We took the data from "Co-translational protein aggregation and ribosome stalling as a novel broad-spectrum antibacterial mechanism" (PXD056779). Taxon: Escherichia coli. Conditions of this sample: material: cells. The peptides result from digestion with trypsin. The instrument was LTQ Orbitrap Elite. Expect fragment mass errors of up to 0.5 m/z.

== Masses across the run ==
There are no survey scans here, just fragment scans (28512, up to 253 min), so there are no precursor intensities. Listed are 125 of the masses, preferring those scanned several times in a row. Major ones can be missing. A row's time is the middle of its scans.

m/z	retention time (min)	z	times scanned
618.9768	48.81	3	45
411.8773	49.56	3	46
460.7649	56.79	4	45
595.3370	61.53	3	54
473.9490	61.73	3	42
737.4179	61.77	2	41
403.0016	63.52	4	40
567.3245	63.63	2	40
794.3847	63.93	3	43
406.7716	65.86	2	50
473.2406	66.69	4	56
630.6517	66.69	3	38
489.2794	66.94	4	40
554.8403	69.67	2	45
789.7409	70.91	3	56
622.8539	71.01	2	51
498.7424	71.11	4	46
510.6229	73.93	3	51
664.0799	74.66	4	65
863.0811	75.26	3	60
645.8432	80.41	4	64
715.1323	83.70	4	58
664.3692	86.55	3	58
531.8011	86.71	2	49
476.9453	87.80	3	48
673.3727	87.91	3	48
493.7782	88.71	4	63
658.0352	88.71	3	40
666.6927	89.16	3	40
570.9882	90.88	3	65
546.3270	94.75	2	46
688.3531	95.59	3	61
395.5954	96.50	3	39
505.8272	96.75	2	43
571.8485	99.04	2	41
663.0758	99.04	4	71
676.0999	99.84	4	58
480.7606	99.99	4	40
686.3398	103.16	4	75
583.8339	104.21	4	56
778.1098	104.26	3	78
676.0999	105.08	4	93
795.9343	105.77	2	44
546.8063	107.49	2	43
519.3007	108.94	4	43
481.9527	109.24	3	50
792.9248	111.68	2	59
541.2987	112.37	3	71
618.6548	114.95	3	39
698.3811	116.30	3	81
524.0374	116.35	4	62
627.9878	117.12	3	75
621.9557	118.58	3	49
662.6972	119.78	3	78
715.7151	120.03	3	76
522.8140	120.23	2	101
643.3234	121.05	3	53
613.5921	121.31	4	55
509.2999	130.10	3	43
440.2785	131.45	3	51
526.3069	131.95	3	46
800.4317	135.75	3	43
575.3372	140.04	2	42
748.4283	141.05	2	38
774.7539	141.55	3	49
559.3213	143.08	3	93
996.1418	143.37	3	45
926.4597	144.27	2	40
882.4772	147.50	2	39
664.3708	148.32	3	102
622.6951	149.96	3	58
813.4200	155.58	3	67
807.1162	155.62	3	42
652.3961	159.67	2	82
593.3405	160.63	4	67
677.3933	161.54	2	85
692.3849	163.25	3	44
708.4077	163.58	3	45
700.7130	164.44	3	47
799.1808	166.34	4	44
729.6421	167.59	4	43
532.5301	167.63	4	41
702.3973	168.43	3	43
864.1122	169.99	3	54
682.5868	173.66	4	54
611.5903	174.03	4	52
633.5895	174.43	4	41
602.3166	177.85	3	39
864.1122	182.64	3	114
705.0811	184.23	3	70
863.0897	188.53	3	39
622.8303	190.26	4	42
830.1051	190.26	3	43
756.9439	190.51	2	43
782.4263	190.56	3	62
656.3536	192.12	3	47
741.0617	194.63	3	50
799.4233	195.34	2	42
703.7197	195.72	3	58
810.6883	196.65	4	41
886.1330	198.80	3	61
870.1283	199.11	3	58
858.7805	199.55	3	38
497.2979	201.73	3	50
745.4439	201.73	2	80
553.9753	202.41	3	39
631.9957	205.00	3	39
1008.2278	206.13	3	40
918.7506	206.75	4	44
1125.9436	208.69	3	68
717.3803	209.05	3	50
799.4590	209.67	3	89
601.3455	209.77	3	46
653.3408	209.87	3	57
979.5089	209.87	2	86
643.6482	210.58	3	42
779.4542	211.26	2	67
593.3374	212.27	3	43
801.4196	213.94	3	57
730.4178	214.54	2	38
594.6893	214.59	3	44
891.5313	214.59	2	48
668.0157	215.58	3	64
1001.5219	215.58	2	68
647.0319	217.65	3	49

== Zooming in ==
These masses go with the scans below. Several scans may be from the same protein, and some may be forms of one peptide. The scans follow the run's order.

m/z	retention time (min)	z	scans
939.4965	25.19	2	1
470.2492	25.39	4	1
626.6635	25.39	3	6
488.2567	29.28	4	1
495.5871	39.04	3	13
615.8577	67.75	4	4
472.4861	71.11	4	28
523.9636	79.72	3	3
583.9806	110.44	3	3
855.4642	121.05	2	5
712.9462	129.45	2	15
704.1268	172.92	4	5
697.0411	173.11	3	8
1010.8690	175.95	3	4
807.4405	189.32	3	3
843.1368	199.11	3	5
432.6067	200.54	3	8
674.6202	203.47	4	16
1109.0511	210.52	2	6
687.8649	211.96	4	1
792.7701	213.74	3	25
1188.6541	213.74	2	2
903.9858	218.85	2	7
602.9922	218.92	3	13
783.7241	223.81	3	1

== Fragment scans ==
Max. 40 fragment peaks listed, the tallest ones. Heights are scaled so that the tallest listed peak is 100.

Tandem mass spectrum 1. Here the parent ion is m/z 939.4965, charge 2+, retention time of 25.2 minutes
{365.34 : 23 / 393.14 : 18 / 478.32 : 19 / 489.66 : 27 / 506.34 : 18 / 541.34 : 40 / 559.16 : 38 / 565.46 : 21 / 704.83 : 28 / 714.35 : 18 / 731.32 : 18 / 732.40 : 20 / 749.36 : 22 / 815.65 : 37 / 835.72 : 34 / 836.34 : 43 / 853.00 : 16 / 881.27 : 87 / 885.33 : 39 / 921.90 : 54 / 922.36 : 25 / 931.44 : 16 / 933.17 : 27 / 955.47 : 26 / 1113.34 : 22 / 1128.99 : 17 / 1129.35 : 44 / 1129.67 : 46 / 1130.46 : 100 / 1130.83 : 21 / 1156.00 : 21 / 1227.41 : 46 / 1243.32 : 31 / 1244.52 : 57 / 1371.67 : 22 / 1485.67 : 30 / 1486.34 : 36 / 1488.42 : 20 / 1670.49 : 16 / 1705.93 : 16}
Assignment: AHALNKNPQC[+57.0215]GQASLIR
P(correct): 90%
Peak annotations:
{365.34 : 23 "a4" / 393.14 : 18 "b4" / 478.32 : 19 "none" / 489.66 : 27 "none" / 506.34 : 18 "none" / 541.34 : 40 "none" / 559.16 : 38 "y5" / 565.46 : 21 "y10²⁺" / 704.83 : 28 "none" / 714.35 : 18 "none" / 731.32 : 18 "b7-H2O" / 732.40 : 20 "b7-NH3" / 749.36 : 22 "b7" / 815.65 : 37 "none" / 835.72 : 34 "y15²⁺" / 836.34 : 43 "none" / 853.00 : 16 "none" / 881.27 : 87 "none" / 885.33 : 39 "none" / 921.90 : 54 "none" / 922.36 : 25 "none" / 931.44 : 16 "precursor-NH3²⁺" / 933.17 : 27 "none" / 955.47 : 26 "none" / 1113.34 : 22 "none" / 1128.99 : 17 "none" / 1129.35 : 44 "none" / 1129.67 : 46 "y10" / 1130.46 : 100 "none" / 1130.83 : 21 "none" / 1156.00 : 21 "none" / 1227.41 : 46 "none" / 1243.32 : 31 "y11" / 1244.52 : 57 "none" / 1371.67 : 22 "y12" / 1485.67 : 30 "y13" / 1486.34 : 36 "none" / 1488.42 : 20 "none" / 1670.49 : 16 "none" / 1705.93 : 16 "none"}

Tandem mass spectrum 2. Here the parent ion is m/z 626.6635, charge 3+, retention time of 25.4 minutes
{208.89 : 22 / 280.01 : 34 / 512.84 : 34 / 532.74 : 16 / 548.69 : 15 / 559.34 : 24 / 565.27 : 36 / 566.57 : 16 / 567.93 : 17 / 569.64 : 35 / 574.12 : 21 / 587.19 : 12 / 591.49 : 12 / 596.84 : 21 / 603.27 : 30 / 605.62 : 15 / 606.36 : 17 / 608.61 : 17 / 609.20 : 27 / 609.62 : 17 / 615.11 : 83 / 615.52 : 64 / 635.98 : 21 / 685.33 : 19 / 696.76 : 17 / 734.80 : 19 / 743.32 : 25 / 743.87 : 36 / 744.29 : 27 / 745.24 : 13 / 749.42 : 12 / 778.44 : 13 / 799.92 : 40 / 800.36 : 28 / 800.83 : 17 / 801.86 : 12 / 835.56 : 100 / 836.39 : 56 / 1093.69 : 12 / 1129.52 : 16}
The same neutral mass as scan 1, at another charge and at about the same time. The peaks in common include that scan's b7, y5, y10, y10²⁺ and y15²⁺.
Assignment: AHALNKNPQC[+57.0215]GQASLIR
P(correct): 90%
Peak annotations:
{208.89 : 22 "b2" / 280.01 : 34 "b3" / 512.84 : 34 "none" / 532.74 : 16 "none" / 548.69 : 15 "none" / 559.34 : 24 "y5" / 565.27 : 36 "y10²⁺" / 566.57 : 16 "none" / 567.93 : 17 "b10²⁺" / 569.64 : 35 "none" / 574.12 : 21 "none" / 587.19 : 12 "b11-H2O²⁺" / 591.49 : 12 "none" / 596.84 : 21 "none" / 603.27 : 30 "none" / 605.62 : 15 "none" / 606.36 : 17 "none" / 608.61 : 17 "none" / 609.20 : 27 "none" / 609.62 : 17 "none" / 615.11 : 83 "none" / 615.52 : 64 "none" / 635.98 : 21 "none" / 685.33 : 19 "none" / 696.76 : 17 "none" / 734.80 : 19 "none" / 743.32 : 25 "none" / 743.87 : 36 "y13²⁺" / 744.29 : 27 "y7" / 745.24 : 13 "y7 iso1" / 749.42 : 12 "b7" / 778.44 : 13 "none" / 799.92 : 40 "y14²⁺" / 800.36 : 28 "none" / 800.83 : 17 "none" / 801.86 : 12 "none" / 835.56 : 100 "y15²⁺" / 836.39 : 56 "none" / 1093.69 : 12 "none" / 1129.52 : 16 "y10"}

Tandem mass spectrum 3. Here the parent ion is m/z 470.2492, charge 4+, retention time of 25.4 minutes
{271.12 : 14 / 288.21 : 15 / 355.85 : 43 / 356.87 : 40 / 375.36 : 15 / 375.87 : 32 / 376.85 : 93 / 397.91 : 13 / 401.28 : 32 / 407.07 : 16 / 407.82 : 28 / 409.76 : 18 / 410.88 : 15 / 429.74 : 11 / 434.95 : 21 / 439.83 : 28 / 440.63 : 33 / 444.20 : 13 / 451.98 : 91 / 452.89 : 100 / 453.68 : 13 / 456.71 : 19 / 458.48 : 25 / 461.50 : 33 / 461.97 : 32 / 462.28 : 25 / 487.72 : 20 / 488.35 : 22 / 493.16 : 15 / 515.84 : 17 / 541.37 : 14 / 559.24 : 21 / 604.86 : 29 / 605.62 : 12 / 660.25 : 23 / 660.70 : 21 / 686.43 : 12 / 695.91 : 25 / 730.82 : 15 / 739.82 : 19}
Assignment: AHALNKNPQC[+57.0215]GQASLIR
P(correct): 99%
Peak annotations:
{271.12 : 14 "none" / 288.21 : 15 "y2" / 355.85 : 43 "none" / 356.87 : 40 "none" / 375.36 : 15 "b7²⁺ or b4-H2O" / 375.87 : 32 "none" / 376.85 : 93 "none" / 397.91 : 13 "none" / 401.28 : 32 "y3" / 407.07 : 16 "none" / 407.82 : 28 "none" / 409.76 : 18 "none" / 410.88 : 15 "none" / 429.74 : 11 "none" / 434.95 : 21 "none" / 439.83 : 28 "none" / 440.63 : 33 "b12³⁺" / 444.20 : 13 "none" / 451.98 : 91 "none" / 452.89 : 100 "y8²⁺" / 453.68 : 13 "none" / 456.71 : 19 "none" / 458.48 : 25 "none" / 461.50 : 33 "none" / 461.97 : 32 "none" / 462.28 : 25 "none" / 487.72 : 20 "b9²⁺" / 488.35 : 22 "y4" / 493.16 : 15 "none" / 515.84 : 17 "none" / 541.37 : 14 "y5-H2O" / 559.24 : 21 "none" / 604.86 : 29 "none" / 605.62 : 12 "none" / 660.25 : 23 "b12²⁺" / 660.70 : 21 "none" / 686.43 : 12 "y12²⁺" / 695.91 : 25 "b13²⁺" / 730.82 : 15 "none" / 739.82 : 19 "none"}

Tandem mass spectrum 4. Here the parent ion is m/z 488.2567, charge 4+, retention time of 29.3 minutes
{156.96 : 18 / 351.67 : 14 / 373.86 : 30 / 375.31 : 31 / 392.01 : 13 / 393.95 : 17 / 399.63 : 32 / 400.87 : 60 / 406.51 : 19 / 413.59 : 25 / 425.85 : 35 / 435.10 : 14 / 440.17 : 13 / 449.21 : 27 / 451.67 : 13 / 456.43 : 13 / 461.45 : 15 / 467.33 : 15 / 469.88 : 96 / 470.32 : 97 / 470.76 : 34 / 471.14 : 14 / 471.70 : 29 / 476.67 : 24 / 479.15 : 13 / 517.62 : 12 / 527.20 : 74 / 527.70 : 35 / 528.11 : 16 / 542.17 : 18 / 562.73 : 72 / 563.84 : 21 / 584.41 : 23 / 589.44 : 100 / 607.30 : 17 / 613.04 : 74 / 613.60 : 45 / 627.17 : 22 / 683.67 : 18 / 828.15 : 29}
Assignment: IANRELEAN[+0.9840]GKVGATYSR
P(correct): 90%
Peak annotations:
{156.96 : 18 "none" / 351.67 : 14 "none" / 373.86 : 30 "none" / 375.31 : 31 "none" / 392.01 : 13 "none" / 393.95 : 17 "none" / 399.63 : 32 "none" / 400.87 : 60 "none" / 406.51 : 19 "none" / 413.59 : 25 "none" / 425.85 : 35 "none" / 435.10 : 14 "none" / 440.17 : 13 "none" / 449.21 : 27 "b8²⁺" / 451.67 : 13 "none" / 456.43 : 13 "y13³⁺" / 461.45 : 15 "none" / 467.33 : 15 "none" / 469.88 : 96 "y9²⁺" / 470.32 : 97 "none" / 470.76 : 34 "none" / 471.14 : 14 "none" / 471.70 : 29 "none" / 476.67 : 24 "none" / 479.15 : 13 "none" / 517.62 : 12 "none" / 527.20 : 74 "y10²⁺" / 527.70 : 35 "none" / 528.11 : 16 "none" / 542.17 : 18 "none" / 562.73 : 72 "y11²⁺" / 563.84 : 21 "none" / 584.41 : 23 "b5" / 589.44 : 100 "y16³⁺" / 607.30 : 17 "none" / 613.04 : 74 "y17³⁺" / 613.60 : 45 "none" / 627.17 : 22 "y12²⁺" / 683.67 : 18 "y13²⁺" / 828.15 : 29 "none"}

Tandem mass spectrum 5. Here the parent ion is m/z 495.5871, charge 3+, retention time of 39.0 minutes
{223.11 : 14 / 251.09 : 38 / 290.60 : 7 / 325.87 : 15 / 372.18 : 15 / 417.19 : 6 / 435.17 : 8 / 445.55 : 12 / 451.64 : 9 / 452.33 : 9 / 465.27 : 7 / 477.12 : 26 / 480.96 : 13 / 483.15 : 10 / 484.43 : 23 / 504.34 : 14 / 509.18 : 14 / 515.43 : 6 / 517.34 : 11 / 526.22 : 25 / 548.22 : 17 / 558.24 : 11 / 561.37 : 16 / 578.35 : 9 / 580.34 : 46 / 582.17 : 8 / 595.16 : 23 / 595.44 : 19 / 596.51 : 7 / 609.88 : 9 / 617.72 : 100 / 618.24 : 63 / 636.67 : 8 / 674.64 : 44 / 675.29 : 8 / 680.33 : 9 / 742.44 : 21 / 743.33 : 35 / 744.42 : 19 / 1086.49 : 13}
Assignment: HLLAC[+57.0215]FYYNKR
P(correct): 99%
Peak annotations:
{223.11 : 14 "a2" / 251.09 : 38 "b2" / 290.60 : 7 "y4²⁺" / 325.87 : 15 "none" / 372.18 : 15 "y5²⁺ or b6²⁺" / 417.19 : 6 "none" / 435.17 : 8 "b4" / 445.55 : 12 "y6²⁺" / 451.64 : 9 "none" / 452.33 : 9 "none" / 465.27 : 7 "none" / 477.12 : 26 "none" / 480.96 : 13 "none" / 483.15 : 10 "none" / 484.43 : 23 "none" / 504.34 : 14 "none" / 509.18 : 14 "none" / 515.43 : 6 "none" / 517.34 : 11 "none" / 526.22 : 25 "none" / 548.22 : 17 "none" / 558.24 : 11 "none" / 561.37 : 16 "y8²⁺" / 578.35 : 9 "none" / 580.34 : 46 "y4" / 582.17 : 8 "none" / 595.16 : 23 "b5" / 595.44 : 19 "none" / 596.51 : 7 "none" / 609.88 : 9 "none" / 617.72 : 100 "y9²⁺" / 618.24 : 63 "none" / 636.67 : 8 "none" / 674.64 : 44 "y10²⁺" / 675.29 : 8 "none" / 680.33 : 9 "none" / 742.44 : 21 "b6" / 743.33 : 35 "y5" / 744.42 : 19 "y5 iso1" / 1086.49 : 13 "none"}

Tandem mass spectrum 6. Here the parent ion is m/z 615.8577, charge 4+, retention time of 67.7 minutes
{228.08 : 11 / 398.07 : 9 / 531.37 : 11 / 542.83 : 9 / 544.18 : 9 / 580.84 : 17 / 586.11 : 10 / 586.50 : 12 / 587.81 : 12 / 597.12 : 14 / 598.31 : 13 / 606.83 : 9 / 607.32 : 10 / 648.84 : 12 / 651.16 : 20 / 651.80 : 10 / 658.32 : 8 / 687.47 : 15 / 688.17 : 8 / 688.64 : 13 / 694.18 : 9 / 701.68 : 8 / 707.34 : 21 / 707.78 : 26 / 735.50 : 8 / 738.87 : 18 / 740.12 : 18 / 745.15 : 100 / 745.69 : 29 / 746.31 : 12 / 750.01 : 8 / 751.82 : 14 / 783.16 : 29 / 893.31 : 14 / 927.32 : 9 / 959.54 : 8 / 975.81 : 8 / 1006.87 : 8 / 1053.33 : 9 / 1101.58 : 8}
Assignment: IKFSATLLATLIAASVN[+0.9840]AATVDLR
P(correct): 30%
Peak annotations:
{228.08 : 11 "none" / 398.07 : 9 "none" / 531.37 : 11 "none" / 542.83 : 9 "none" / 544.18 : 9 "none" / 580.84 : 17 "b11²⁺" / 586.11 : 10 "y12-H2O²⁺" / 586.50 : 12 "none" / 587.81 : 12 "none" / 597.12 : 14 "none" / 598.31 : 13 "none" / 606.83 : 9 "none" / 607.32 : 10 "none" / 648.84 : 12 "none" / 651.16 : 20 "none" / 651.80 : 10 "y13²⁺" / 658.32 : 8 "none" / 687.47 : 15 "none" / 688.17 : 8 "none" / 688.64 : 13 "none" / 694.18 : 9 "none" / 701.68 : 8 "none" / 707.34 : 21 "none" / 707.78 : 26 "none" / 735.50 : 8 "none" / 738.87 : 18 "none" / 740.12 : 18 "none" / 745.15 : 100 "none" / 745.69 : 29 "y7" / 746.31 : 12 "none" / 750.01 : 8 "none" / 751.82 : 14 "b15²⁺" / 783.16 : 29 "none" / 893.31 : 14 "none" / 927.32 : 9 "none" / 959.54 : 8 "y9" / 975.81 : 8 "none" / 1006.87 : 8 "none" / 1053.33 : 9 "none" / 1101.58 : 8 "y22-H2O²⁺"}

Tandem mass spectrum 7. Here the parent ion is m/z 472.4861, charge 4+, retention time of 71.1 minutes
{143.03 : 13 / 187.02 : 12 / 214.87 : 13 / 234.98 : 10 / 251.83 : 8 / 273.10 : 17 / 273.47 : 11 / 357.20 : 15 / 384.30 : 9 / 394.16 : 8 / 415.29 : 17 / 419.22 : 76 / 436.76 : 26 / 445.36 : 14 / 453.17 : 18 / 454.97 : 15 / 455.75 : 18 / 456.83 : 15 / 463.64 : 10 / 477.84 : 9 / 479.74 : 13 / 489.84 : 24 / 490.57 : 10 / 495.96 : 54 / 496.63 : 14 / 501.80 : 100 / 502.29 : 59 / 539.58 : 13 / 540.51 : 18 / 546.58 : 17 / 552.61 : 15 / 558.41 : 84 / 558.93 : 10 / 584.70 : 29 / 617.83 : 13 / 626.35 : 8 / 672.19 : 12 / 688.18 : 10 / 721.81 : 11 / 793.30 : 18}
Assignment: no peptide assigned

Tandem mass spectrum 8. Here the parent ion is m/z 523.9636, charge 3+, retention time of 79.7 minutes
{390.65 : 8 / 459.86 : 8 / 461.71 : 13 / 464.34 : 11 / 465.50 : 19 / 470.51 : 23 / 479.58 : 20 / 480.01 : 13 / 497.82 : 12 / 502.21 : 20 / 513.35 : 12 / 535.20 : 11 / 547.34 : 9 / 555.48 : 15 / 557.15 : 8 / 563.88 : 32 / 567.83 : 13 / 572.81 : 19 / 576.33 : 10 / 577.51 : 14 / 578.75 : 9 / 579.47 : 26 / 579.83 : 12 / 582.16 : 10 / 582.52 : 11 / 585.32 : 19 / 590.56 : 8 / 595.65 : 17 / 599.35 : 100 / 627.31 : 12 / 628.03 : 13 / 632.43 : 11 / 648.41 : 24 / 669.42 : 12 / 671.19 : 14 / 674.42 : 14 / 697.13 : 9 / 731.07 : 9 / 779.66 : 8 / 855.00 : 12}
Assignment: LPEQFRSLEPVVR
P(correct): 85%
Peak annotations:
{390.65 : 8 "none" / 459.86 : 8 "none" / 461.71 : 13 "none" / 464.34 : 11 "none" / 465.50 : 19 "none" / 470.51 : 23 "y4" / 479.58 : 20 "none" / 480.01 : 13 "none" / 497.82 : 12 "none" / 502.21 : 20 "none" / 513.35 : 12 "none" / 535.20 : 11 "none" / 547.34 : 9 "none" / 555.48 : 15 "none" / 557.15 : 8 "none" / 563.88 : 32 "none" / 567.83 : 13 "none" / 572.81 : 19 "none" / 576.33 : 10 "none" / 577.51 : 14 "none" / 578.75 : 9 "none" / 579.47 : 26 "none" / 579.83 : 12 "none" / 582.16 : 10 "none" / 582.52 : 11 "none" / 585.32 : 19 "none" / 590.56 : 8 "b10-H2O²⁺" / 595.65 : 17 "none" / 599.35 : 100 "y5" / 627.31 : 12 "none" / 628.03 : 13 "none" / 632.43 : 11 "none" / 648.41 : 24 "none" / 669.42 : 12 "none" / 671.19 : 14 "none" / 674.42 : 14 "none" / 697.13 : 9 "none" / 731.07 : 9 "none" / 779.66 : 8 "none" / 855.00 : 12 "none"}

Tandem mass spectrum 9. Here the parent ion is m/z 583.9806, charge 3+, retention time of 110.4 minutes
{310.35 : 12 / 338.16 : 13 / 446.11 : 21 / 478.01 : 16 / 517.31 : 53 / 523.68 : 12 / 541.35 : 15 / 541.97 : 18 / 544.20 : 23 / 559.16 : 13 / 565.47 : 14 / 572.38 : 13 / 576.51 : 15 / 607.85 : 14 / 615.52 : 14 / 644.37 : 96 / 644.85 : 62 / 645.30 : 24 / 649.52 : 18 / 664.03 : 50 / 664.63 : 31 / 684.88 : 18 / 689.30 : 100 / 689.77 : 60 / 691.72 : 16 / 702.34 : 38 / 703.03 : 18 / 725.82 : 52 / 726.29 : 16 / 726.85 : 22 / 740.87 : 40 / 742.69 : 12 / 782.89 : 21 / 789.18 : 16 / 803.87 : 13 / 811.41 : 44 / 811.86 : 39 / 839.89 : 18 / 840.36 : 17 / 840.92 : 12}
Assignment: AGGNYLSSLLVGSEARR
P(correct): 99%
Peak annotations:
{310.35 : 12 "none" / 338.16 : 13 "y6²⁺" / 446.11 : 21 "b5-NH3" / 478.01 : 16 "none" / 517.31 : 53 "none" / 523.68 : 12 "none" / 541.35 : 15 "none" / 541.97 : 18 "none" / 544.20 : 23 "y10²⁺" / 559.16 : 13 "b6-NH3" / 565.47 : 14 "none" / 572.38 : 13 "none" / 576.51 : 15 "none" / 607.85 : 14 "none" / 615.52 : 14 "none" / 644.37 : 96 "y12²⁺" / 644.85 : 62 "none" / 645.30 : 24 "none" / 649.52 : 18 "none" / 664.03 : 50 "none" / 664.63 : 31 "none" / 684.88 : 18 "none" / 689.30 : 100 "none" / 689.77 : 60 "none" / 691.72 : 16 "none" / 702.34 : 38 "none" / 703.03 : 18 "none" / 725.82 : 52 "y13²⁺" / 726.29 : 16 "none" / 726.85 : 22 "none" / 740.87 : 40 "none" / 742.69 : 12 "none" / 782.89 : 21 "y14²⁺" / 789.18 : 16 "none" / 803.87 : 13 "none" / 811.41 : 44 "y15²⁺" / 811.86 : 39 "none" / 839.89 : 18 "y16²⁺" / 840.36 : 17 "none" / 840.92 : 12 "none"}

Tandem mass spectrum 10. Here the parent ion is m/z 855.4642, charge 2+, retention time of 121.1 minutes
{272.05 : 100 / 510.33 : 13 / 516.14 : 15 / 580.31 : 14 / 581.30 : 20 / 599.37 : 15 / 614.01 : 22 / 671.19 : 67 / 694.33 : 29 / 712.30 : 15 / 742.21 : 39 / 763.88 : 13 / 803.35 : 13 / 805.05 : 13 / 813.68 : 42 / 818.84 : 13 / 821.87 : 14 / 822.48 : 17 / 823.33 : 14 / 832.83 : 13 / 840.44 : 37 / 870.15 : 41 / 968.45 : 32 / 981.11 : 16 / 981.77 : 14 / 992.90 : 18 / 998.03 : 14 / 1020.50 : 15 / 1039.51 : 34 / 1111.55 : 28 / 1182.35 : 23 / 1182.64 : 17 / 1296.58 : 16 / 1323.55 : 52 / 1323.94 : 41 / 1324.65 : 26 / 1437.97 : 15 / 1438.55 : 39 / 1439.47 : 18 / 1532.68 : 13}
Assignment: LATELALQGAAGNIDPR
P(correct): 99%
Peak annotations:
{272.05 : 100 "y2" / 510.33 : 13 "b5-H2O" / 516.14 : 15 "none" / 580.31 : 14 "none" / 581.30 : 20 "b6-H2O" / 599.37 : 15 "b6" / 614.01 : 22 "y5" / 671.19 : 67 "y6" / 694.33 : 29 "b7-H2O" / 712.30 : 15 "b7" / 742.21 : 39 "y7" / 763.88 : 13 "none" / 803.35 : 13 "none" / 805.05 : 13 "none" / 813.68 : 42 "y8" / 818.84 : 13 "none" / 821.87 : 14 "none" / 822.48 : 17 "b8-H2O" / 823.33 : 14 "none" / 832.83 : 13 "none" / 840.44 : 37 "b8" / 870.15 : 41 "y9" / 968.45 : 32 "b10" / 981.11 : 16 "none" / 981.77 : 14 "none" / 992.90 : 18 "none" / 998.03 : 14 "none" / 1020.50 : 15 "none" / 1039.51 : 34 "b11" / 1111.55 : 28 "y11" / 1182.35 : 23 "y12" / 1182.64 : 17 "none" / 1296.58 : 16 "none" / 1323.55 : 52 "b14" / 1323.94 : 41 "none" / 1324.65 : 26 "none" / 1437.97 : 15 "none" / 1438.55 : 39 "b15" / 1439.47 : 18 "b15 iso1" / 1532.68 : 13 "none"}

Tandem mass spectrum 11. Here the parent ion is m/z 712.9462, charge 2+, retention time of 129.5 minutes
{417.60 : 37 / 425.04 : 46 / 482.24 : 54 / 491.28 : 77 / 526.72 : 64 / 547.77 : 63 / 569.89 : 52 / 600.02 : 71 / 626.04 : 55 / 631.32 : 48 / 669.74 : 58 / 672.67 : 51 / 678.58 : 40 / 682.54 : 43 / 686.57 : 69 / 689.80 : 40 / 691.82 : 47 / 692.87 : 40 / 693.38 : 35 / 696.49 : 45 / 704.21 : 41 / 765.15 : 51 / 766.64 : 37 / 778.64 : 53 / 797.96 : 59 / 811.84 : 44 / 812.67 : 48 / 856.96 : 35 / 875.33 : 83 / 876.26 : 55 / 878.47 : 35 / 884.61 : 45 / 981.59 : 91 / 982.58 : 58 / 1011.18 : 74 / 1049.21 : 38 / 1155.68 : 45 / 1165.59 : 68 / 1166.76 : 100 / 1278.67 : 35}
Assignment: IRASLPTIELALK
P(correct): 99%
Peak annotations:
{417.60 : 37 "none" / 425.04 : 46 "none" / 482.24 : 54 "none" / 491.28 : 77 "none" / 526.72 : 64 "none" / 547.77 : 63 "none" / 569.89 : 52 "none" / 600.02 : 71 "none" / 626.04 : 55 "none" / 631.32 : 48 "none" / 669.74 : 58 "none" / 672.67 : 51 "none" / 678.58 : 40 "none" / 682.54 : 43 "none" / 686.57 : 69 "y6" / 689.80 : 40 "none" / 691.82 : 47 "none" / 692.87 : 40 "none" / 693.38 : 35 "none" / 696.49 : 45 "none" / 704.21 : 41 "precursor-H2O²⁺" / 765.15 : 51 "none" / 766.64 : 37 "none" / 778.64 : 53 "none" / 797.96 : 59 "none" / 811.84 : 44 "none" / 812.67 : 48 "none" / 856.96 : 35 "none" / 875.33 : 83 "none" / 876.26 : 55 "none" / 878.47 : 35 "none" / 884.61 : 45 "y8" / 981.59 : 91 "b9" / 982.58 : 58 "b9 iso1" / 1011.18 : 74 "none" / 1049.21 : 38 "none" / 1155.68 : 45 "y11" / 1165.59 : 68 "b11" / 1166.76 : 100 "none" / 1278.67 : 35 "b12"}

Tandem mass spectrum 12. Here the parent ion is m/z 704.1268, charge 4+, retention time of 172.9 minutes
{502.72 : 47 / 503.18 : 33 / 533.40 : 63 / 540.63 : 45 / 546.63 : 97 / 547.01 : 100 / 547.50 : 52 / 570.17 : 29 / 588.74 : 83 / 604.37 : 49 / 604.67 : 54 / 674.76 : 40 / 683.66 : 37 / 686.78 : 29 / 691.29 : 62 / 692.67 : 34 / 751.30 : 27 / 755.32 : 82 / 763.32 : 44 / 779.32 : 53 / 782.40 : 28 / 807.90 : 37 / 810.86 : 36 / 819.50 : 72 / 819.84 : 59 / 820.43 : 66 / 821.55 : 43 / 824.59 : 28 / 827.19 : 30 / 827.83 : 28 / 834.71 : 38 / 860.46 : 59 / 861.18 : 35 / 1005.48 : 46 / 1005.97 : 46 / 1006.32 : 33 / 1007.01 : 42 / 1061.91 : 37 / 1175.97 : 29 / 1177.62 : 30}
Assignment: AYVEHYIQGDPDLAKLPVLSAAAPFK
P(correct): 90%
Peak annotations:
{502.72 : 47 "none" / 503.18 : 33 "none" / 533.40 : 63 "y5" / 540.63 : 45 "none" / 546.63 : 97 "none" / 547.01 : 100 "y16³⁺" / 547.50 : 52 "none" / 570.17 : 29 "none" / 588.74 : 83 "none" / 604.37 : 49 "y6" / 604.67 : 54 "none" / 674.76 : 40 "none" / 683.66 : 37 "none" / 686.78 : 29 "none" / 691.29 : 62 "y7" / 692.67 : 34 "none" / 751.30 : 27 "b13²⁺" / 755.32 : 82 "none" / 763.32 : 44 "b6" / 779.32 : 53 "none" / 782.40 : 28 "none" / 807.90 : 37 "none" / 810.86 : 36 "none" / 819.50 : 72 "y16²⁺" / 819.84 : 59 "none" / 820.43 : 66 "none" / 821.55 : 43 "none" / 824.59 : 28 "none" / 827.19 : 30 "none" / 827.83 : 28 "y23³⁺" / 834.71 : 38 "none" / 860.46 : 59 "none" / 861.18 : 35 "none" / 1005.48 : 46 "none" / 1005.97 : 46 "b18²⁺" / 1006.32 : 33 "none" / 1007.01 : 42 "none" / 1061.91 : 37 "none" / 1175.97 : 29 "none" / 1177.62 : 30 "none"}

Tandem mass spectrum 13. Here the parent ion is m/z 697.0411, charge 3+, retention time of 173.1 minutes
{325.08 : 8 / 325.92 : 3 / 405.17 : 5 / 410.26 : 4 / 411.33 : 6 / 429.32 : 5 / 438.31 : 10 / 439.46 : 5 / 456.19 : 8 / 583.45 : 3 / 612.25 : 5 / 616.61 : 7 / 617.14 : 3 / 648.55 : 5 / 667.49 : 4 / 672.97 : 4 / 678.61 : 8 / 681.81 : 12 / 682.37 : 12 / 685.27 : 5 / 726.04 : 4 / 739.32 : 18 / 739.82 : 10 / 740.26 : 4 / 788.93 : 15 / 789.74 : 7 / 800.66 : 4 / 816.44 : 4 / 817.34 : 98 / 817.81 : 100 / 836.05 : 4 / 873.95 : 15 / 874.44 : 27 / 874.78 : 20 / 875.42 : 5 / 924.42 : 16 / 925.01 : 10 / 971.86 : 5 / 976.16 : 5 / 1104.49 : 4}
Assignment: AGLTLGVDPLGGSGIEYWKR
P(correct): 90%
Peak annotations:
{325.08 : 8 "b4-H2O" / 325.92 : 3 "none" / 405.17 : 5 "none" / 410.26 : 4 "none" / 411.33 : 6 "none" / 429.32 : 5 "none" / 438.31 : 10 "b5-H2O" / 439.46 : 5 "none" / 456.19 : 8 "b5" / 583.45 : 3 "none" / 612.25 : 5 "b7" / 616.61 : 7 "none" / 617.14 : 3 "none" / 648.55 : 5 "none" / 667.49 : 4 "none" / 672.97 : 4 "none" / 678.61 : 8 "none" / 681.81 : 12 "y12²⁺" / 682.37 : 12 "none" / 685.27 : 5 "none" / 726.04 : 4 "none" / 739.32 : 18 "y13²⁺" / 739.82 : 10 "none" / 740.26 : 4 "none" / 788.93 : 15 "y14²⁺" / 789.74 : 7 "none" / 800.66 : 4 "none" / 816.44 : 4 "none" / 817.34 : 98 "none" / 817.81 : 100 "y15²⁺" / 836.05 : 4 "none" / 873.95 : 15 "none" / 874.44 : 27 "y16²⁺" / 874.78 : 20 "none" / 875.42 : 5 "none" / 924.42 : 16 "y17²⁺" / 925.01 : 10 "none" / 971.86 : 5 "none" / 976.16 : 5 "none" / 1104.49 : 4 "none"}

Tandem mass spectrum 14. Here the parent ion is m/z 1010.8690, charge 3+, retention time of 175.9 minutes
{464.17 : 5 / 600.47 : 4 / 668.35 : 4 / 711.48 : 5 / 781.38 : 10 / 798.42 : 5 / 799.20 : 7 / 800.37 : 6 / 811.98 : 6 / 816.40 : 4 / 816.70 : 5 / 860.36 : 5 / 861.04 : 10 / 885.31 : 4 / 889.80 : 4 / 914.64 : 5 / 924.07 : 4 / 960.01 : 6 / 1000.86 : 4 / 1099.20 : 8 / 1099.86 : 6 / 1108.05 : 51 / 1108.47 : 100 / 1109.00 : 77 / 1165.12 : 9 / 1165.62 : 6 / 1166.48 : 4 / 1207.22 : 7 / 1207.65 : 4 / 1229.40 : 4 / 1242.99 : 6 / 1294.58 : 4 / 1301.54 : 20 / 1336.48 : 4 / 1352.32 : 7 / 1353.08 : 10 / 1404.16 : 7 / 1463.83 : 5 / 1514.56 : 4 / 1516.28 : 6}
Assignment: LLTTC[+57.0215]NIPVPSDVRVATEFSETAPATLK
P(correct): 90%
Peak annotations:
{464.17 : 5 "none" / 600.47 : 4 "y6" / 668.35 : 4 "none" / 711.48 : 5 "none" / 781.38 : 10 "none" / 798.42 : 5 "b7-H2O" / 799.20 : 7 "none" / 800.37 : 6 "none" / 811.98 : 6 "none" / 816.40 : 4 "b7" / 816.70 : 5 "none" / 860.36 : 5 "none" / 861.04 : 10 "none" / 885.31 : 4 "none" / 889.80 : 4 "none" / 914.64 : 5 "none" / 924.07 : 4 "none" / 960.01 : 6 "none" / 1000.86 : 4 "none" / 1099.20 : 8 "y21-H2O²⁺" / 1099.86 : 6 "none" / 1108.05 : 51 "none" / 1108.47 : 100 "y21²⁺" / 1109.00 : 77 "none" / 1165.12 : 9 "y22²⁺" / 1165.62 : 6 "b21²⁺" / 1166.48 : 4 "none" / 1207.22 : 7 "b22-H2O²⁺" / 1207.65 : 4 "none" / 1229.40 : 4 "none" / 1242.99 : 6 "none" / 1294.58 : 4 "none" / 1301.54 : 20 "y24²⁺" / 1336.48 : 4 "none" / 1352.32 : 7 "y25²⁺" / 1353.08 : 10 "none" / 1404.16 : 7 "none" / 1463.83 : 5 "none" / 1514.56 : 4 "none" / 1516.28 : 6 "none"}

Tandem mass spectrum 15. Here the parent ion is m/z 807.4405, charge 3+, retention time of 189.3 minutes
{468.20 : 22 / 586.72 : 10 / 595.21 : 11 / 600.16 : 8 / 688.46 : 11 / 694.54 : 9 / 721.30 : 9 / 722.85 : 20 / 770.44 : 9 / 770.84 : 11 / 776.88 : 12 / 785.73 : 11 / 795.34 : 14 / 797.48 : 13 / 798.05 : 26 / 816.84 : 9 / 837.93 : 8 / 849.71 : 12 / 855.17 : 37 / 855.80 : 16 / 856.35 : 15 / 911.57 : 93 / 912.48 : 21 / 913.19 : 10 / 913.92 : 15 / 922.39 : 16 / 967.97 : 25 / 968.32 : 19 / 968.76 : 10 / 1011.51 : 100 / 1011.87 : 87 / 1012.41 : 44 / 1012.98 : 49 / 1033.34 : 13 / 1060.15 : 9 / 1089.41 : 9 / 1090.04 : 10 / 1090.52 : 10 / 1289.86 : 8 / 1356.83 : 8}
Assignment: ELGVSIIDGFTPVAVEGNKVTFK
P(correct): 90%
Peak annotations:
{468.20 : 22 "b5-H2O" / 586.72 : 10 "none" / 595.21 : 11 "none" / 600.16 : 8 "none" / 688.46 : 11 "none" / 694.54 : 9 "b7-H2O" / 721.30 : 9 "none" / 722.85 : 20 "none" / 770.44 : 9 "none" / 770.84 : 11 "none" / 776.88 : 12 "none" / 785.73 : 11 "none" / 795.34 : 14 "none" / 797.48 : 13 "y15²⁺" / 798.05 : 26 "none" / 816.84 : 9 "none" / 837.93 : 8 "none" / 849.71 : 12 "none" / 855.17 : 37 "y16²⁺" / 855.80 : 16 "none" / 856.35 : 15 "none" / 911.57 : 93 "y17²⁺" / 912.48 : 21 "none" / 913.19 : 10 "none" / 913.92 : 15 "none" / 922.39 : 16 "y8" / 967.97 : 25 "y18²⁺" / 968.32 : 19 "none" / 968.76 : 10 "none" / 1011.51 : 100 "y19²⁺" / 1011.87 : 87 "none" / 1012.41 : 44 "none" / 1012.98 : 49 "none" / 1033.34 : 13 "none" / 1060.15 : 9 "none" / 1089.41 : 9 "none" / 1090.04 : 10 "y21²⁺" / 1090.52 : 10 "none" / 1289.86 : 8 "none" / 1356.83 : 8 "none"}

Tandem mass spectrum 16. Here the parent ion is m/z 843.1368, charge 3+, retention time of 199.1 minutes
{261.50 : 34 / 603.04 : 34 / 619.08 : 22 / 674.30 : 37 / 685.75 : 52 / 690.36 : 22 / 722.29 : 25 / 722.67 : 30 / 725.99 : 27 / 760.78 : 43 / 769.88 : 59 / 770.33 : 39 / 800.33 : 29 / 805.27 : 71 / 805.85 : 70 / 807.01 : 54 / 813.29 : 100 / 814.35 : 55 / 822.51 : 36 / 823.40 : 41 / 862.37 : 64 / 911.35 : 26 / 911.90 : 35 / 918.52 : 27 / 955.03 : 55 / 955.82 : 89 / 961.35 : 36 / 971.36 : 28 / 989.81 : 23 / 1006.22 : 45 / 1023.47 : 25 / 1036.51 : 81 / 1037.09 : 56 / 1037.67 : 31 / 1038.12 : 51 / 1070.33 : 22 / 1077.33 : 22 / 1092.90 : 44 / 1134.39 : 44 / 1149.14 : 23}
Assignment: VGWLYSVIAPGKVSADAPLELVSR
P(correct): 99%
Peak annotations:
{261.50 : 34 "none" / 603.04 : 34 "y5" / 619.08 : 22 "b5" / 674.30 : 37 "none" / 685.75 : 52 "b13²⁺" / 690.36 : 22 "none" / 722.29 : 25 "none" / 722.67 : 30 "none" / 725.99 : 27 "none" / 760.78 : 43 "none" / 769.88 : 59 "y15²⁺" / 770.33 : 39 "none" / 800.33 : 29 "none" / 805.27 : 71 "none" / 805.85 : 70 "y16²⁺" / 807.01 : 54 "none" / 813.29 : 100 "y7" / 814.35 : 55 "y7 iso1" / 822.51 : 36 "b16²⁺" / 823.40 : 41 "none" / 862.37 : 64 "y17²⁺" / 911.35 : 26 "none" / 911.90 : 35 "y18²⁺" / 918.52 : 27 "b8" / 955.03 : 55 "y19²⁺" / 955.82 : 89 "none" / 961.35 : 36 "none" / 971.36 : 28 "b9-H2O" / 989.81 : 23 "none" / 1006.22 : 45 "none" / 1023.47 : 25 "none" / 1036.51 : 81 "y20²⁺" / 1037.09 : 56 "none" / 1037.67 : 31 "none" / 1038.12 : 51 "none" / 1070.33 : 22 "y10" / 1077.33 : 22 "none" / 1092.90 : 44 "y21²⁺" / 1134.39 : 44 "none" / 1149.14 : 23 "none"}

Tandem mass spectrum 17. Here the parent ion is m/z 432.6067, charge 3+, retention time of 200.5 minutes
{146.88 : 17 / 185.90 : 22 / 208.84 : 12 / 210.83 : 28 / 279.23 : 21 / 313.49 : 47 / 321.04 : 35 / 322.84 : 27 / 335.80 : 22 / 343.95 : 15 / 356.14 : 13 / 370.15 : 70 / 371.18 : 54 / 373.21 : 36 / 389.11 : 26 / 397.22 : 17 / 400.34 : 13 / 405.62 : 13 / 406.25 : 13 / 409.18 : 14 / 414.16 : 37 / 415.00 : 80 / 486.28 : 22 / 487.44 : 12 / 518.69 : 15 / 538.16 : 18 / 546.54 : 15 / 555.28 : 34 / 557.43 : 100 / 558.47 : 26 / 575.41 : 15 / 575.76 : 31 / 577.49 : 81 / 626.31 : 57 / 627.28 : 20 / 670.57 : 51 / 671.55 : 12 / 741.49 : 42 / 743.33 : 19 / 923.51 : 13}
Assignment: AAGGIGQALALLLK
P(correct): 99%
Peak annotations:
{146.88 : 17 "none" / 185.90 : 22 "none" / 208.84 : 12 "none" / 210.83 : 28 "none" / 279.23 : 21 "y5²⁺" / 313.49 : 47 "b8²⁺" / 321.04 : 35 "none" / 322.84 : 27 "none" / 335.80 : 22 "y6²⁺" / 343.95 : 15 "none" / 356.14 : 13 "y3-NH3" / 370.15 : 70 "b5 or b9²⁺" / 371.18 : 54 "none" / 373.21 : 36 "y3" / 389.11 : 26 "none" / 397.22 : 17 "none" / 400.34 : 13 "none" / 405.62 : 13 "b10²⁺" / 406.25 : 13 "none" / 409.18 : 14 "b6-H2O" / 414.16 : 37 "none" / 415.00 : 80 "none" / 486.28 : 22 "y4" / 487.44 : 12 "none" / 518.69 : 15 "b12²⁺" / 538.16 : 18 "none" / 546.54 : 15 "none" / 555.28 : 34 "b7" / 557.43 : 100 "y5" / 558.47 : 26 "y5 iso1" / 575.41 : 15 "none" / 575.76 : 31 "b13²⁺" / 577.49 : 81 "y12²⁺" / 626.31 : 57 "b8" / 627.28 : 20 "b8 iso1" / 670.57 : 51 "y6" / 671.55 : 12 "y6 iso1" / 741.49 : 42 "y7" / 743.33 : 19 "none" / 923.51 : 13 "b11"}

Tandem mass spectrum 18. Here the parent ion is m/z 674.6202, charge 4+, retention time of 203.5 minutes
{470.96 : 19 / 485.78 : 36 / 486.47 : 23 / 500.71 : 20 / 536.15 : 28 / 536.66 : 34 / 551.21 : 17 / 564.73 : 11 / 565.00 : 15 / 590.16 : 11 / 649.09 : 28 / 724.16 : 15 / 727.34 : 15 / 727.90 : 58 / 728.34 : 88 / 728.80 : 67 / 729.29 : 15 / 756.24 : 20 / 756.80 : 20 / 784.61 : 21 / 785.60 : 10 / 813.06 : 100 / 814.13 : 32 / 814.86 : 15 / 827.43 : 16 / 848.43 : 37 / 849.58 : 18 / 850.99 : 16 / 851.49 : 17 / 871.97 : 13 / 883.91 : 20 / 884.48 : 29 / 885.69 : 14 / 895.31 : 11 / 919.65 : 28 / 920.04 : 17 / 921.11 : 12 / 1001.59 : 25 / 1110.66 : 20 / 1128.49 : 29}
Assignment: SGALTVSEIAAAGLPALFVPFQHKDR
P(correct): 90%
Peak annotations:
{470.96 : 19 "none" / 485.78 : 36 "none" / 486.47 : 23 "none" / 500.71 : 20 "none" / 536.15 : 28 "none" / 536.66 : 34 "none" / 551.21 : 17 "none" / 564.73 : 11 "none" / 565.00 : 15 "b13²⁺" / 590.16 : 11 "none" / 649.09 : 28 "none" / 724.16 : 15 "none" / 727.34 : 15 "b8-H2O" / 727.90 : 58 "y12²⁺" / 728.34 : 88 "none" / 728.80 : 67 "none" / 729.29 : 15 "none" / 756.24 : 20 "y21³⁺" / 756.80 : 20 "none" / 784.61 : 21 "y13²⁺" / 785.60 : 10 "none" / 813.06 : 100 "y14²⁺" / 814.13 : 32 "none" / 814.86 : 15 "none" / 827.43 : 16 "none" / 848.43 : 37 "y15²⁺" / 849.58 : 18 "none" / 850.99 : 16 "none" / 851.49 : 17 "none" / 871.97 : 13 "none" / 883.91 : 20 "y16²⁺" / 884.48 : 29 "none" / 885.69 : 14 "none" / 895.31 : 11 "none" / 919.65 : 28 "y17²⁺" / 920.04 : 17 "none" / 921.11 : 12 "none" / 1001.59 : 25 "none" / 1110.66 : 20 "none" / 1128.49 : 29 "b13"}

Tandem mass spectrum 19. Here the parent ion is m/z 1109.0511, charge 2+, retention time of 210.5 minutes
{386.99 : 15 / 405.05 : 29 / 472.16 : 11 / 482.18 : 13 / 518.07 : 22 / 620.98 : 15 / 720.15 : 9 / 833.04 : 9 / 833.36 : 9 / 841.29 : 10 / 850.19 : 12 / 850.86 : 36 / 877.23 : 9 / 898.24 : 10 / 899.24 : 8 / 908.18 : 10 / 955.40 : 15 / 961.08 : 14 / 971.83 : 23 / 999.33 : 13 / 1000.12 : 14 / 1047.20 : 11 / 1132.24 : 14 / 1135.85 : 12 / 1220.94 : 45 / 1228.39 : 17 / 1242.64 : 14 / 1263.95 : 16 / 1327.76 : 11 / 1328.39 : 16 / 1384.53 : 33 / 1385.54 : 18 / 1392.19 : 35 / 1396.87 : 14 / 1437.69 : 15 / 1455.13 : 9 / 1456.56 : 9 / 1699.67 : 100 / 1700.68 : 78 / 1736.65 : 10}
Assignment: SAVFIPFAGVTQTWDDYTAK
P(correct): 90%
Peak annotations:
{386.99 : 15 "b4-H2O" / 405.05 : 29 "b4" / 472.16 : 11 "none" / 482.18 : 13 "y4" / 518.07 : 22 "b5" / 620.98 : 15 "none" / 720.15 : 9 "none" / 833.04 : 9 "none" / 833.36 : 9 "b8" / 841.29 : 10 "y15-H2O²⁺" / 850.19 : 12 "none" / 850.86 : 36 "y15²⁺" / 877.23 : 9 "none" / 898.24 : 10 "y7" / 899.24 : 8 "none" / 908.18 : 10 "none" / 955.40 : 15 "none" / 961.08 : 14 "none" / 971.83 : 23 "none" / 999.33 : 13 "y8" / 1000.12 : 14 "none" / 1047.20 : 11 "none" / 1132.24 : 14 "none" / 1135.85 : 12 "none" / 1220.94 : 45 "none" / 1228.39 : 17 "y10" / 1242.64 : 14 "none" / 1263.95 : 16 "none" / 1327.76 : 11 "none" / 1328.39 : 16 "none" / 1384.53 : 33 "y12" / 1385.54 : 18 "y12 iso1" / 1392.19 : 35 "none" / 1396.87 : 14 "none" / 1437.69 : 15 "none" / 1455.13 : 9 "none" / 1456.56 : 9 "none" / 1699.67 : 100 "y15" / 1700.68 : 78 "y15 iso1" / 1736.65 : 10 "none"}

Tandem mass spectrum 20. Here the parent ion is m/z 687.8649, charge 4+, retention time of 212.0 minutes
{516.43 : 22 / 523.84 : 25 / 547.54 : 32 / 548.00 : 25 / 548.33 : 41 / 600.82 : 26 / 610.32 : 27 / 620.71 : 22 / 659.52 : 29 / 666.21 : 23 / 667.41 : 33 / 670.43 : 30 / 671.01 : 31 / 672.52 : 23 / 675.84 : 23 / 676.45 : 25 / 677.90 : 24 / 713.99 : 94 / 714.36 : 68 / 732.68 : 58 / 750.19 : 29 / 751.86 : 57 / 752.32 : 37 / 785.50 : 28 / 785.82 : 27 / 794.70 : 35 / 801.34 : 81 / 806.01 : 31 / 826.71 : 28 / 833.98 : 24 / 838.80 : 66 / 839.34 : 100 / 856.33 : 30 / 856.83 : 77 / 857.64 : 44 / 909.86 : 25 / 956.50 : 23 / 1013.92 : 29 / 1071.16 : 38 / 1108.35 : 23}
Assignment: SFDFILNTVAAPHNLDDFTTLLKR
P(correct): 90%
Peak annotations:
{516.43 : 22 "none" / 523.84 : 25 "none" / 547.54 : 32 "none" / 548.00 : 25 "none" / 548.33 : 41 "none" / 600.82 : 26 "none" / 610.32 : 27 "b5" / 620.71 : 22 "none" / 659.52 : 29 "none" / 666.21 : 23 "none" / 667.41 : 33 "none" / 670.43 : 30 "none" / 671.01 : 31 "none" / 672.52 : 23 "none" / 675.84 : 23 "none" / 676.45 : 25 "none" / 677.90 : 24 "none" / 713.99 : 94 "y19³⁺" / 714.36 : 68 "none" / 732.68 : 58 "none" / 750.19 : 29 "none" / 751.86 : 57 "none" / 752.32 : 37 "none" / 785.50 : 28 "y13²⁺" / 785.82 : 27 "none" / 794.70 : 35 "none" / 801.34 : 81 "none" / 806.01 : 31 "none" / 826.71 : 28 "none" / 833.98 : 24 "none" / 838.80 : 66 "y22³⁺" / 839.34 : 100 "none" / 856.33 : 30 "none" / 856.83 : 77 "y15²⁺" / 857.64 : 44 "none" / 909.86 : 25 "none" / 956.50 : 23 "y17²⁺" / 1013.92 : 29 "y18²⁺" / 1071.16 : 38 "none" / 1108.35 : 23 "b10 or y9"}

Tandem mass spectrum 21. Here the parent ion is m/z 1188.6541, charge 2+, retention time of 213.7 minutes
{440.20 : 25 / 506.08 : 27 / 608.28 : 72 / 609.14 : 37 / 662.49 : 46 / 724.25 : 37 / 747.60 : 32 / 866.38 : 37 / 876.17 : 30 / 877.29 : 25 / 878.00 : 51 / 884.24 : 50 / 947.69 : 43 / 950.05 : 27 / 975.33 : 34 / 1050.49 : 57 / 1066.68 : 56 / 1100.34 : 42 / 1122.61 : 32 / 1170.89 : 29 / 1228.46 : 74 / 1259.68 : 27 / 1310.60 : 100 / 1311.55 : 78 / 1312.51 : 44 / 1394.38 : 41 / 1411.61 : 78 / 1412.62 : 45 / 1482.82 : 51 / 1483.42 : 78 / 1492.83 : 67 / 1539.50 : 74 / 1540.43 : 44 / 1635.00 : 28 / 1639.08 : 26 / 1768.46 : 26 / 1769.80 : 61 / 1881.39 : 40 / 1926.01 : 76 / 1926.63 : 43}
Assignment: VIALVNNLGATPLSELYGVYNR
P(correct): 90%
Peak annotations:
{440.20 : 25 "none" / 506.08 : 27 "none" / 608.28 : 72 "y5" / 609.14 : 37 "y5 iso1" / 662.49 : 46 "none" / 724.25 : 37 "b7" / 747.60 : 32 "none" / 866.38 : 37 "y7-H2O" / 876.17 : 30 "none" / 877.29 : 25 "none" / 878.00 : 51 "none" / 884.24 : 50 "y7 or y16²⁺" / 947.69 : 43 "none" / 950.05 : 27 "none" / 975.33 : 34 "none" / 1050.49 : 57 "none" / 1066.68 : 56 "b11" / 1100.34 : 42 "y9" / 1122.61 : 32 "none" / 1170.89 : 29 "none" / 1228.46 : 74 "none" / 1259.68 : 27 "b13-NH3" / 1310.60 : 100 "y11" / 1311.55 : 78 "y11 iso1" / 1312.51 : 44 "none" / 1394.38 : 41 "none" / 1411.61 : 78 "y12" / 1412.62 : 45 "y12 iso1" / 1482.82 : 51 "y13" / 1483.42 : 78 "none" / 1492.83 : 67 "b15" / 1539.50 : 74 "y14" / 1540.43 : 44 "y14 iso1" / 1635.00 : 28 "y15-H2O" / 1639.08 : 26 "none" / 1768.46 : 26 "none" / 1769.80 : 61 "none" / 1881.39 : 40 "none" / 1926.01 : 76 "none" / 1926.63 : 43 "none"}

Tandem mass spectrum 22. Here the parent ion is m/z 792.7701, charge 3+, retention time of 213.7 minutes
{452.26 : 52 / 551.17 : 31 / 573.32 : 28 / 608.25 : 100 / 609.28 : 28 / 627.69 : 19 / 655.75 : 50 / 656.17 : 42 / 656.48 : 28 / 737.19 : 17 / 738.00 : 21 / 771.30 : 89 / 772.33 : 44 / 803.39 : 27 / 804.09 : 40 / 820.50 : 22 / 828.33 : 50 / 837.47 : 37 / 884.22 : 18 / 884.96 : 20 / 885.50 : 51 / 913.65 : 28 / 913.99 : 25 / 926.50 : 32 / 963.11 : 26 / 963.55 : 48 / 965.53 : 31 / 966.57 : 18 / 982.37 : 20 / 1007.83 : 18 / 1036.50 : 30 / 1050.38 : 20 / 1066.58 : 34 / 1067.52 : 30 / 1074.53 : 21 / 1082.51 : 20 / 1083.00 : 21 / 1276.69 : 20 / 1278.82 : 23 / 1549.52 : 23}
Assignment: VIALVNNLGATPLSELYGVYNR
P(correct): 90%
Peak annotations:
{452.26 : 52 "y3" / 551.17 : 31 "y4" / 573.32 : 28 "b12-H2O²⁺" / 608.25 : 100 "y5" / 609.28 : 28 "y5 iso1" / 627.69 : 19 "none" / 655.75 : 50 "y11²⁺" / 656.17 : 42 "none" / 656.48 : 28 "none" / 737.19 : 17 "none" / 738.00 : 21 "b15-H2O²⁺" / 771.30 : 89 "y6" / 772.33 : 44 "y6 iso1" / 803.39 : 27 "b16²⁺" / 804.09 : 40 "none" / 820.50 : 22 "b8-NH3" / 828.33 : 50 "none" / 837.47 : 37 "b8" / 884.22 : 18 "y16²⁺" / 884.96 : 20 "b17²⁺" / 885.50 : 51 "none" / 913.65 : 28 "b18²⁺" / 913.99 : 25 "none" / 926.50 : 32 "none" / 963.11 : 26 "b19²⁺" / 963.55 : 48 "none" / 965.53 : 31 "b10" / 966.57 : 18 "b10 iso1" / 982.37 : 20 "none" / 1007.83 : 18 "none" / 1036.50 : 30 "none" / 1050.38 : 20 "none" / 1066.58 : 34 "b11" / 1067.52 : 30 "none" / 1074.53 : 21 "none" / 1082.51 : 20 "none" / 1083.00 : 21 "y20²⁺" / 1276.69 : 20 "b13" / 1278.82 : 23 "none" / 1549.52 : 23 "none"}

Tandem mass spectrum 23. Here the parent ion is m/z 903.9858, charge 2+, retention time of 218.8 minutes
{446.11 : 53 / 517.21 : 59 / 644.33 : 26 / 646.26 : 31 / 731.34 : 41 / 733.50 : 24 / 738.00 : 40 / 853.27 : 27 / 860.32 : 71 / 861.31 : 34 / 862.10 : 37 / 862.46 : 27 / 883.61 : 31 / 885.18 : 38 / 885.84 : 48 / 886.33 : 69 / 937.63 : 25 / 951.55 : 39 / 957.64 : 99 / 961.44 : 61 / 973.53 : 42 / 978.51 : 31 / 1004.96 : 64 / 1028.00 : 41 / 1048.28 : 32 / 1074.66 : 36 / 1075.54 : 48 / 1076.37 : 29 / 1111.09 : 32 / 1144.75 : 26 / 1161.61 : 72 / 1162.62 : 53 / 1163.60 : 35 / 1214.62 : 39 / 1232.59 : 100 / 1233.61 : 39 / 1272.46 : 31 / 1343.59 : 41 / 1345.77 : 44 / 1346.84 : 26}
Assignment: VGFSALASTIETLAAAER
P(correct): 99%
Peak annotations:
{446.11 : 53 "y4" / 517.21 : 59 "y5" / 644.33 : 26 "none" / 646.26 : 31 "b7" / 731.34 : 41 "y7" / 733.50 : 24 "b8" / 738.00 : 40 "none" / 853.27 : 27 "none" / 860.32 : 71 "y8" / 861.31 : 34 "y8 iso1" / 862.10 : 37 "none" / 862.46 : 27 "none" / 883.61 : 31 "none" / 885.18 : 38 "none" / 885.84 : 48 "none" / 886.33 : 69 "none" / 937.63 : 25 "none" / 951.55 : 39 "none" / 957.64 : 99 "none" / 961.44 : 61 "none" / 973.53 : 42 "y9" / 978.51 : 31 "none" / 1004.96 : 64 "none" / 1028.00 : 41 "none" / 1048.28 : 32 "none" / 1074.66 : 36 "y10" / 1075.54 : 48 "none" / 1076.37 : 29 "none" / 1111.09 : 32 "none" / 1144.75 : 26 "none" / 1161.61 : 72 "y11" / 1162.62 : 53 "y11 iso1" / 1163.60 : 35 "none" / 1214.62 : 39 "none" / 1232.59 : 100 "y12" / 1233.61 : 39 "y12 iso1" / 1272.46 : 31 "none" / 1343.59 : 41 "none" / 1345.77 : 44 "y13" / 1346.84 : 26 "y13 iso1"}

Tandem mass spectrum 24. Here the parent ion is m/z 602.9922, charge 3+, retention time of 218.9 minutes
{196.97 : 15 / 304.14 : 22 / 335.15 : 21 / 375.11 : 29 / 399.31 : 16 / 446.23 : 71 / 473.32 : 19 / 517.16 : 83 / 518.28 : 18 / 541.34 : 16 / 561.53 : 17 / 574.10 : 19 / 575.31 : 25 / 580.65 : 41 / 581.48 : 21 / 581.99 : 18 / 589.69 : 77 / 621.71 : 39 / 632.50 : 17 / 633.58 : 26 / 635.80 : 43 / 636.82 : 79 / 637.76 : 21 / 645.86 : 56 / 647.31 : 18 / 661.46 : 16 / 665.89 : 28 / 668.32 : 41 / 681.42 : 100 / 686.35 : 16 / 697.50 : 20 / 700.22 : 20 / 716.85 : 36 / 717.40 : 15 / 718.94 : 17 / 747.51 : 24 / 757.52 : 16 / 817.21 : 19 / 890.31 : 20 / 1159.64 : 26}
Assignment: VGFSALASTIETLAAAER
P(correct): 90%
Peak annotations:
{196.97 : 15 "none" / 304.14 : 22 "y2 or b3" / 335.15 : 21 "none" / 375.11 : 29 "y3" / 399.31 : 16 "none" / 446.23 : 71 "y4" / 473.32 : 19 "none" / 517.16 : 83 "y5" / 518.28 : 18 "y5 iso1" / 541.34 : 16 "none" / 561.53 : 17 "none" / 574.10 : 19 "none" / 575.31 : 25 "b6" / 580.65 : 41 "none" / 581.48 : 21 "none" / 581.99 : 18 "none" / 589.69 : 77 "b12²⁺" / 621.71 : 39 "none" / 632.50 : 17 "none" / 633.58 : 26 "none" / 635.80 : 43 "none" / 636.82 : 79 "b13-H2O²⁺" / 637.76 : 21 "none" / 645.86 : 56 "b13²⁺" / 647.31 : 18 "none" / 661.46 : 16 "none" / 665.89 : 28 "none" / 668.32 : 41 "none" / 681.42 : 100 "b14²⁺" / 686.35 : 16 "none" / 697.50 : 20 "none" / 700.22 : 20 "none" / 716.85 : 36 "b15²⁺" / 717.40 : 15 "none" / 718.94 : 17 "none" / 747.51 : 24 "none" / 757.52 : 16 "none" / 817.21 : 19 "b17²⁺ or y16-H2O²⁺" / 890.31 : 20 "none" / 1159.64 : 26 "none"}

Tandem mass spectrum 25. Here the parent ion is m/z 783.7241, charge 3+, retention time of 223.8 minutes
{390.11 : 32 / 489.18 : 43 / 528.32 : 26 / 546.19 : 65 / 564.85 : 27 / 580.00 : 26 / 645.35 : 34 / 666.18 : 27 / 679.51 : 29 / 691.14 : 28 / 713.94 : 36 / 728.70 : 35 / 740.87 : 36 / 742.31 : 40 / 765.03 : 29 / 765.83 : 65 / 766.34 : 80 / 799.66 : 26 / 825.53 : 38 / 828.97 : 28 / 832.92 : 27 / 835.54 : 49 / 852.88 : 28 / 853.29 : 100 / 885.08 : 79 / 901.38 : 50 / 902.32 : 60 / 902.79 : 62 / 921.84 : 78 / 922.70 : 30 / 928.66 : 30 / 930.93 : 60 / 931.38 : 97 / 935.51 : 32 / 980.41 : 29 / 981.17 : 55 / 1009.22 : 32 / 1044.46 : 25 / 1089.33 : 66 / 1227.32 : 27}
Assignment: VPFFTISGSDFVEMFVGVGASR
P(correct): 60%
Peak annotations:
{390.11 : 32 "y4" / 489.18 : 43 "y5" / 528.32 : 26 "y6-H2O" / 546.19 : 65 "y6" / 564.85 : 27 "none" / 580.00 : 26 "none" / 645.35 : 34 "y7" / 666.18 : 27 "none" / 679.51 : 29 "none" / 691.14 : 28 "none" / 713.94 : 36 "b13²⁺" / 728.70 : 35 "none" / 740.87 : 36 "none" / 742.31 : 40 "none" / 765.03 : 29 "none" / 765.83 : 65 "none" / 766.34 : 80 "none" / 799.66 : 26 "none" / 825.53 : 38 "none" / 828.97 : 28 "none" / 832.92 : 27 "none" / 835.54 : 49 "none" / 852.88 : 28 "none" / 853.29 : 100 "b15²⁺" / 885.08 : 79 "none" / 901.38 : 50 "none" / 902.32 : 60 "none" / 902.79 : 62 "b16²⁺" / 921.84 : 78 "none" / 922.70 : 30 "none" / 928.66 : 30 "none" / 930.93 : 60 "none" / 931.38 : 97 "b17²⁺" / 935.51 : 32 "none" / 980.41 : 29 "b18²⁺" / 981.17 : 55 "none" / 1009.22 : 32 "b19²⁺" / 1044.46 : 25 "b20²⁺" / 1089.33 : 66 "none" / 1227.32 : 27 "none"}

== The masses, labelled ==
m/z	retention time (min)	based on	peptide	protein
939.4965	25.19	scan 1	AHALNKNPQC[+57.0215]GQASLIR	yphG
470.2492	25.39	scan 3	AHALNKNPQC[+57.0215]GQASLIR	yphG
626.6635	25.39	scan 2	AHALNKNPQC[+57.0215]GQASLIR	yphG
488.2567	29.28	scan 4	IANRELEAN[+0.9840]GKVGATYSR	rpoC
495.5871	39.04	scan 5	HLLAC[+57.0215]FYYNKR	yphG
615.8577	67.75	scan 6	IKFSATLLATLIAASVN[+0.9840]AATVDLR (only a guess)	cpdB, if the peptide is right
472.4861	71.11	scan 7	no label	-
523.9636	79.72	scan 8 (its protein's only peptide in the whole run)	LPEQFRSLEPVVR	yicC (rests on one peptide)
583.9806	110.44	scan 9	AGGNYLSSLLVGSEARR	ilvE
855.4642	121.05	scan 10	LATELALQGAAGNIDPR	galS
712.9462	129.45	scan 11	IRASLPTIELALK	pgk
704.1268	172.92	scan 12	AYVEHYIQGDPDLAKLPVLSAAAPFK	cpdB
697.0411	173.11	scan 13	AGLTLGVDPLGGSGIEYWKR	pgm
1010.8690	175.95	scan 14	LLTTC[+57.0215]NIPVPSDVRVATEFSETAPATLK	pgk
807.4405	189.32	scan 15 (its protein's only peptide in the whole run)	ELGVSIIDGFTPVAVEGNKVTFK	preT (rests on one peptide)
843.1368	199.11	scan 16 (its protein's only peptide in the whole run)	VGWLYSVIAPGKVSADAPLELVSR	yiiM (rests on one peptide)
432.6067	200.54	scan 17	AAGGIGQALALLLK	mdh
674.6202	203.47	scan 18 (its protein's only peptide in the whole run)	SGALTVSEIAAAGLPALFVPFQHKDR	murG (rests on one peptide)
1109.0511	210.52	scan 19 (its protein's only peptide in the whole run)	SAVFIPFAGVTQTWDDYTAK	pepE (rests on one peptide)
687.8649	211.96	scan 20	SFDFILNTVAAPHNLDDFTTLLKR	yahK
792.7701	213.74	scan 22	VIALVNNLGATPLSELYGVYNR	dhaK
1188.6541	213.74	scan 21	VIALVNNLGATPLSELYGVYNR	dhaK
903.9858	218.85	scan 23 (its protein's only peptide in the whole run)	VGFSALASTIETLAAAER	hisD (rests on one peptide)
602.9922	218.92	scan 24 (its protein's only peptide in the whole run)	VGFSALASTIETLAAAER	hisD (rests on one peptide)
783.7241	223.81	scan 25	VPFFTISGSDFVEMFVGVGASR (uncertain)	ftsH, if the peptide is right

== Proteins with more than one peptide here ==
- Scans 1, 2, 3 and 5: 2 peptides of Uncharacterized protein YphG (yphG, P76585). These scans cover residues 525-541 and 748-758 of its 1093 residues.
- Scans 11 and 14: 2 peptides of Phosphoglycerate kinase (pgk, Q8XD03). These scans cover residues 37-49 and 245-272 of its 387 residues.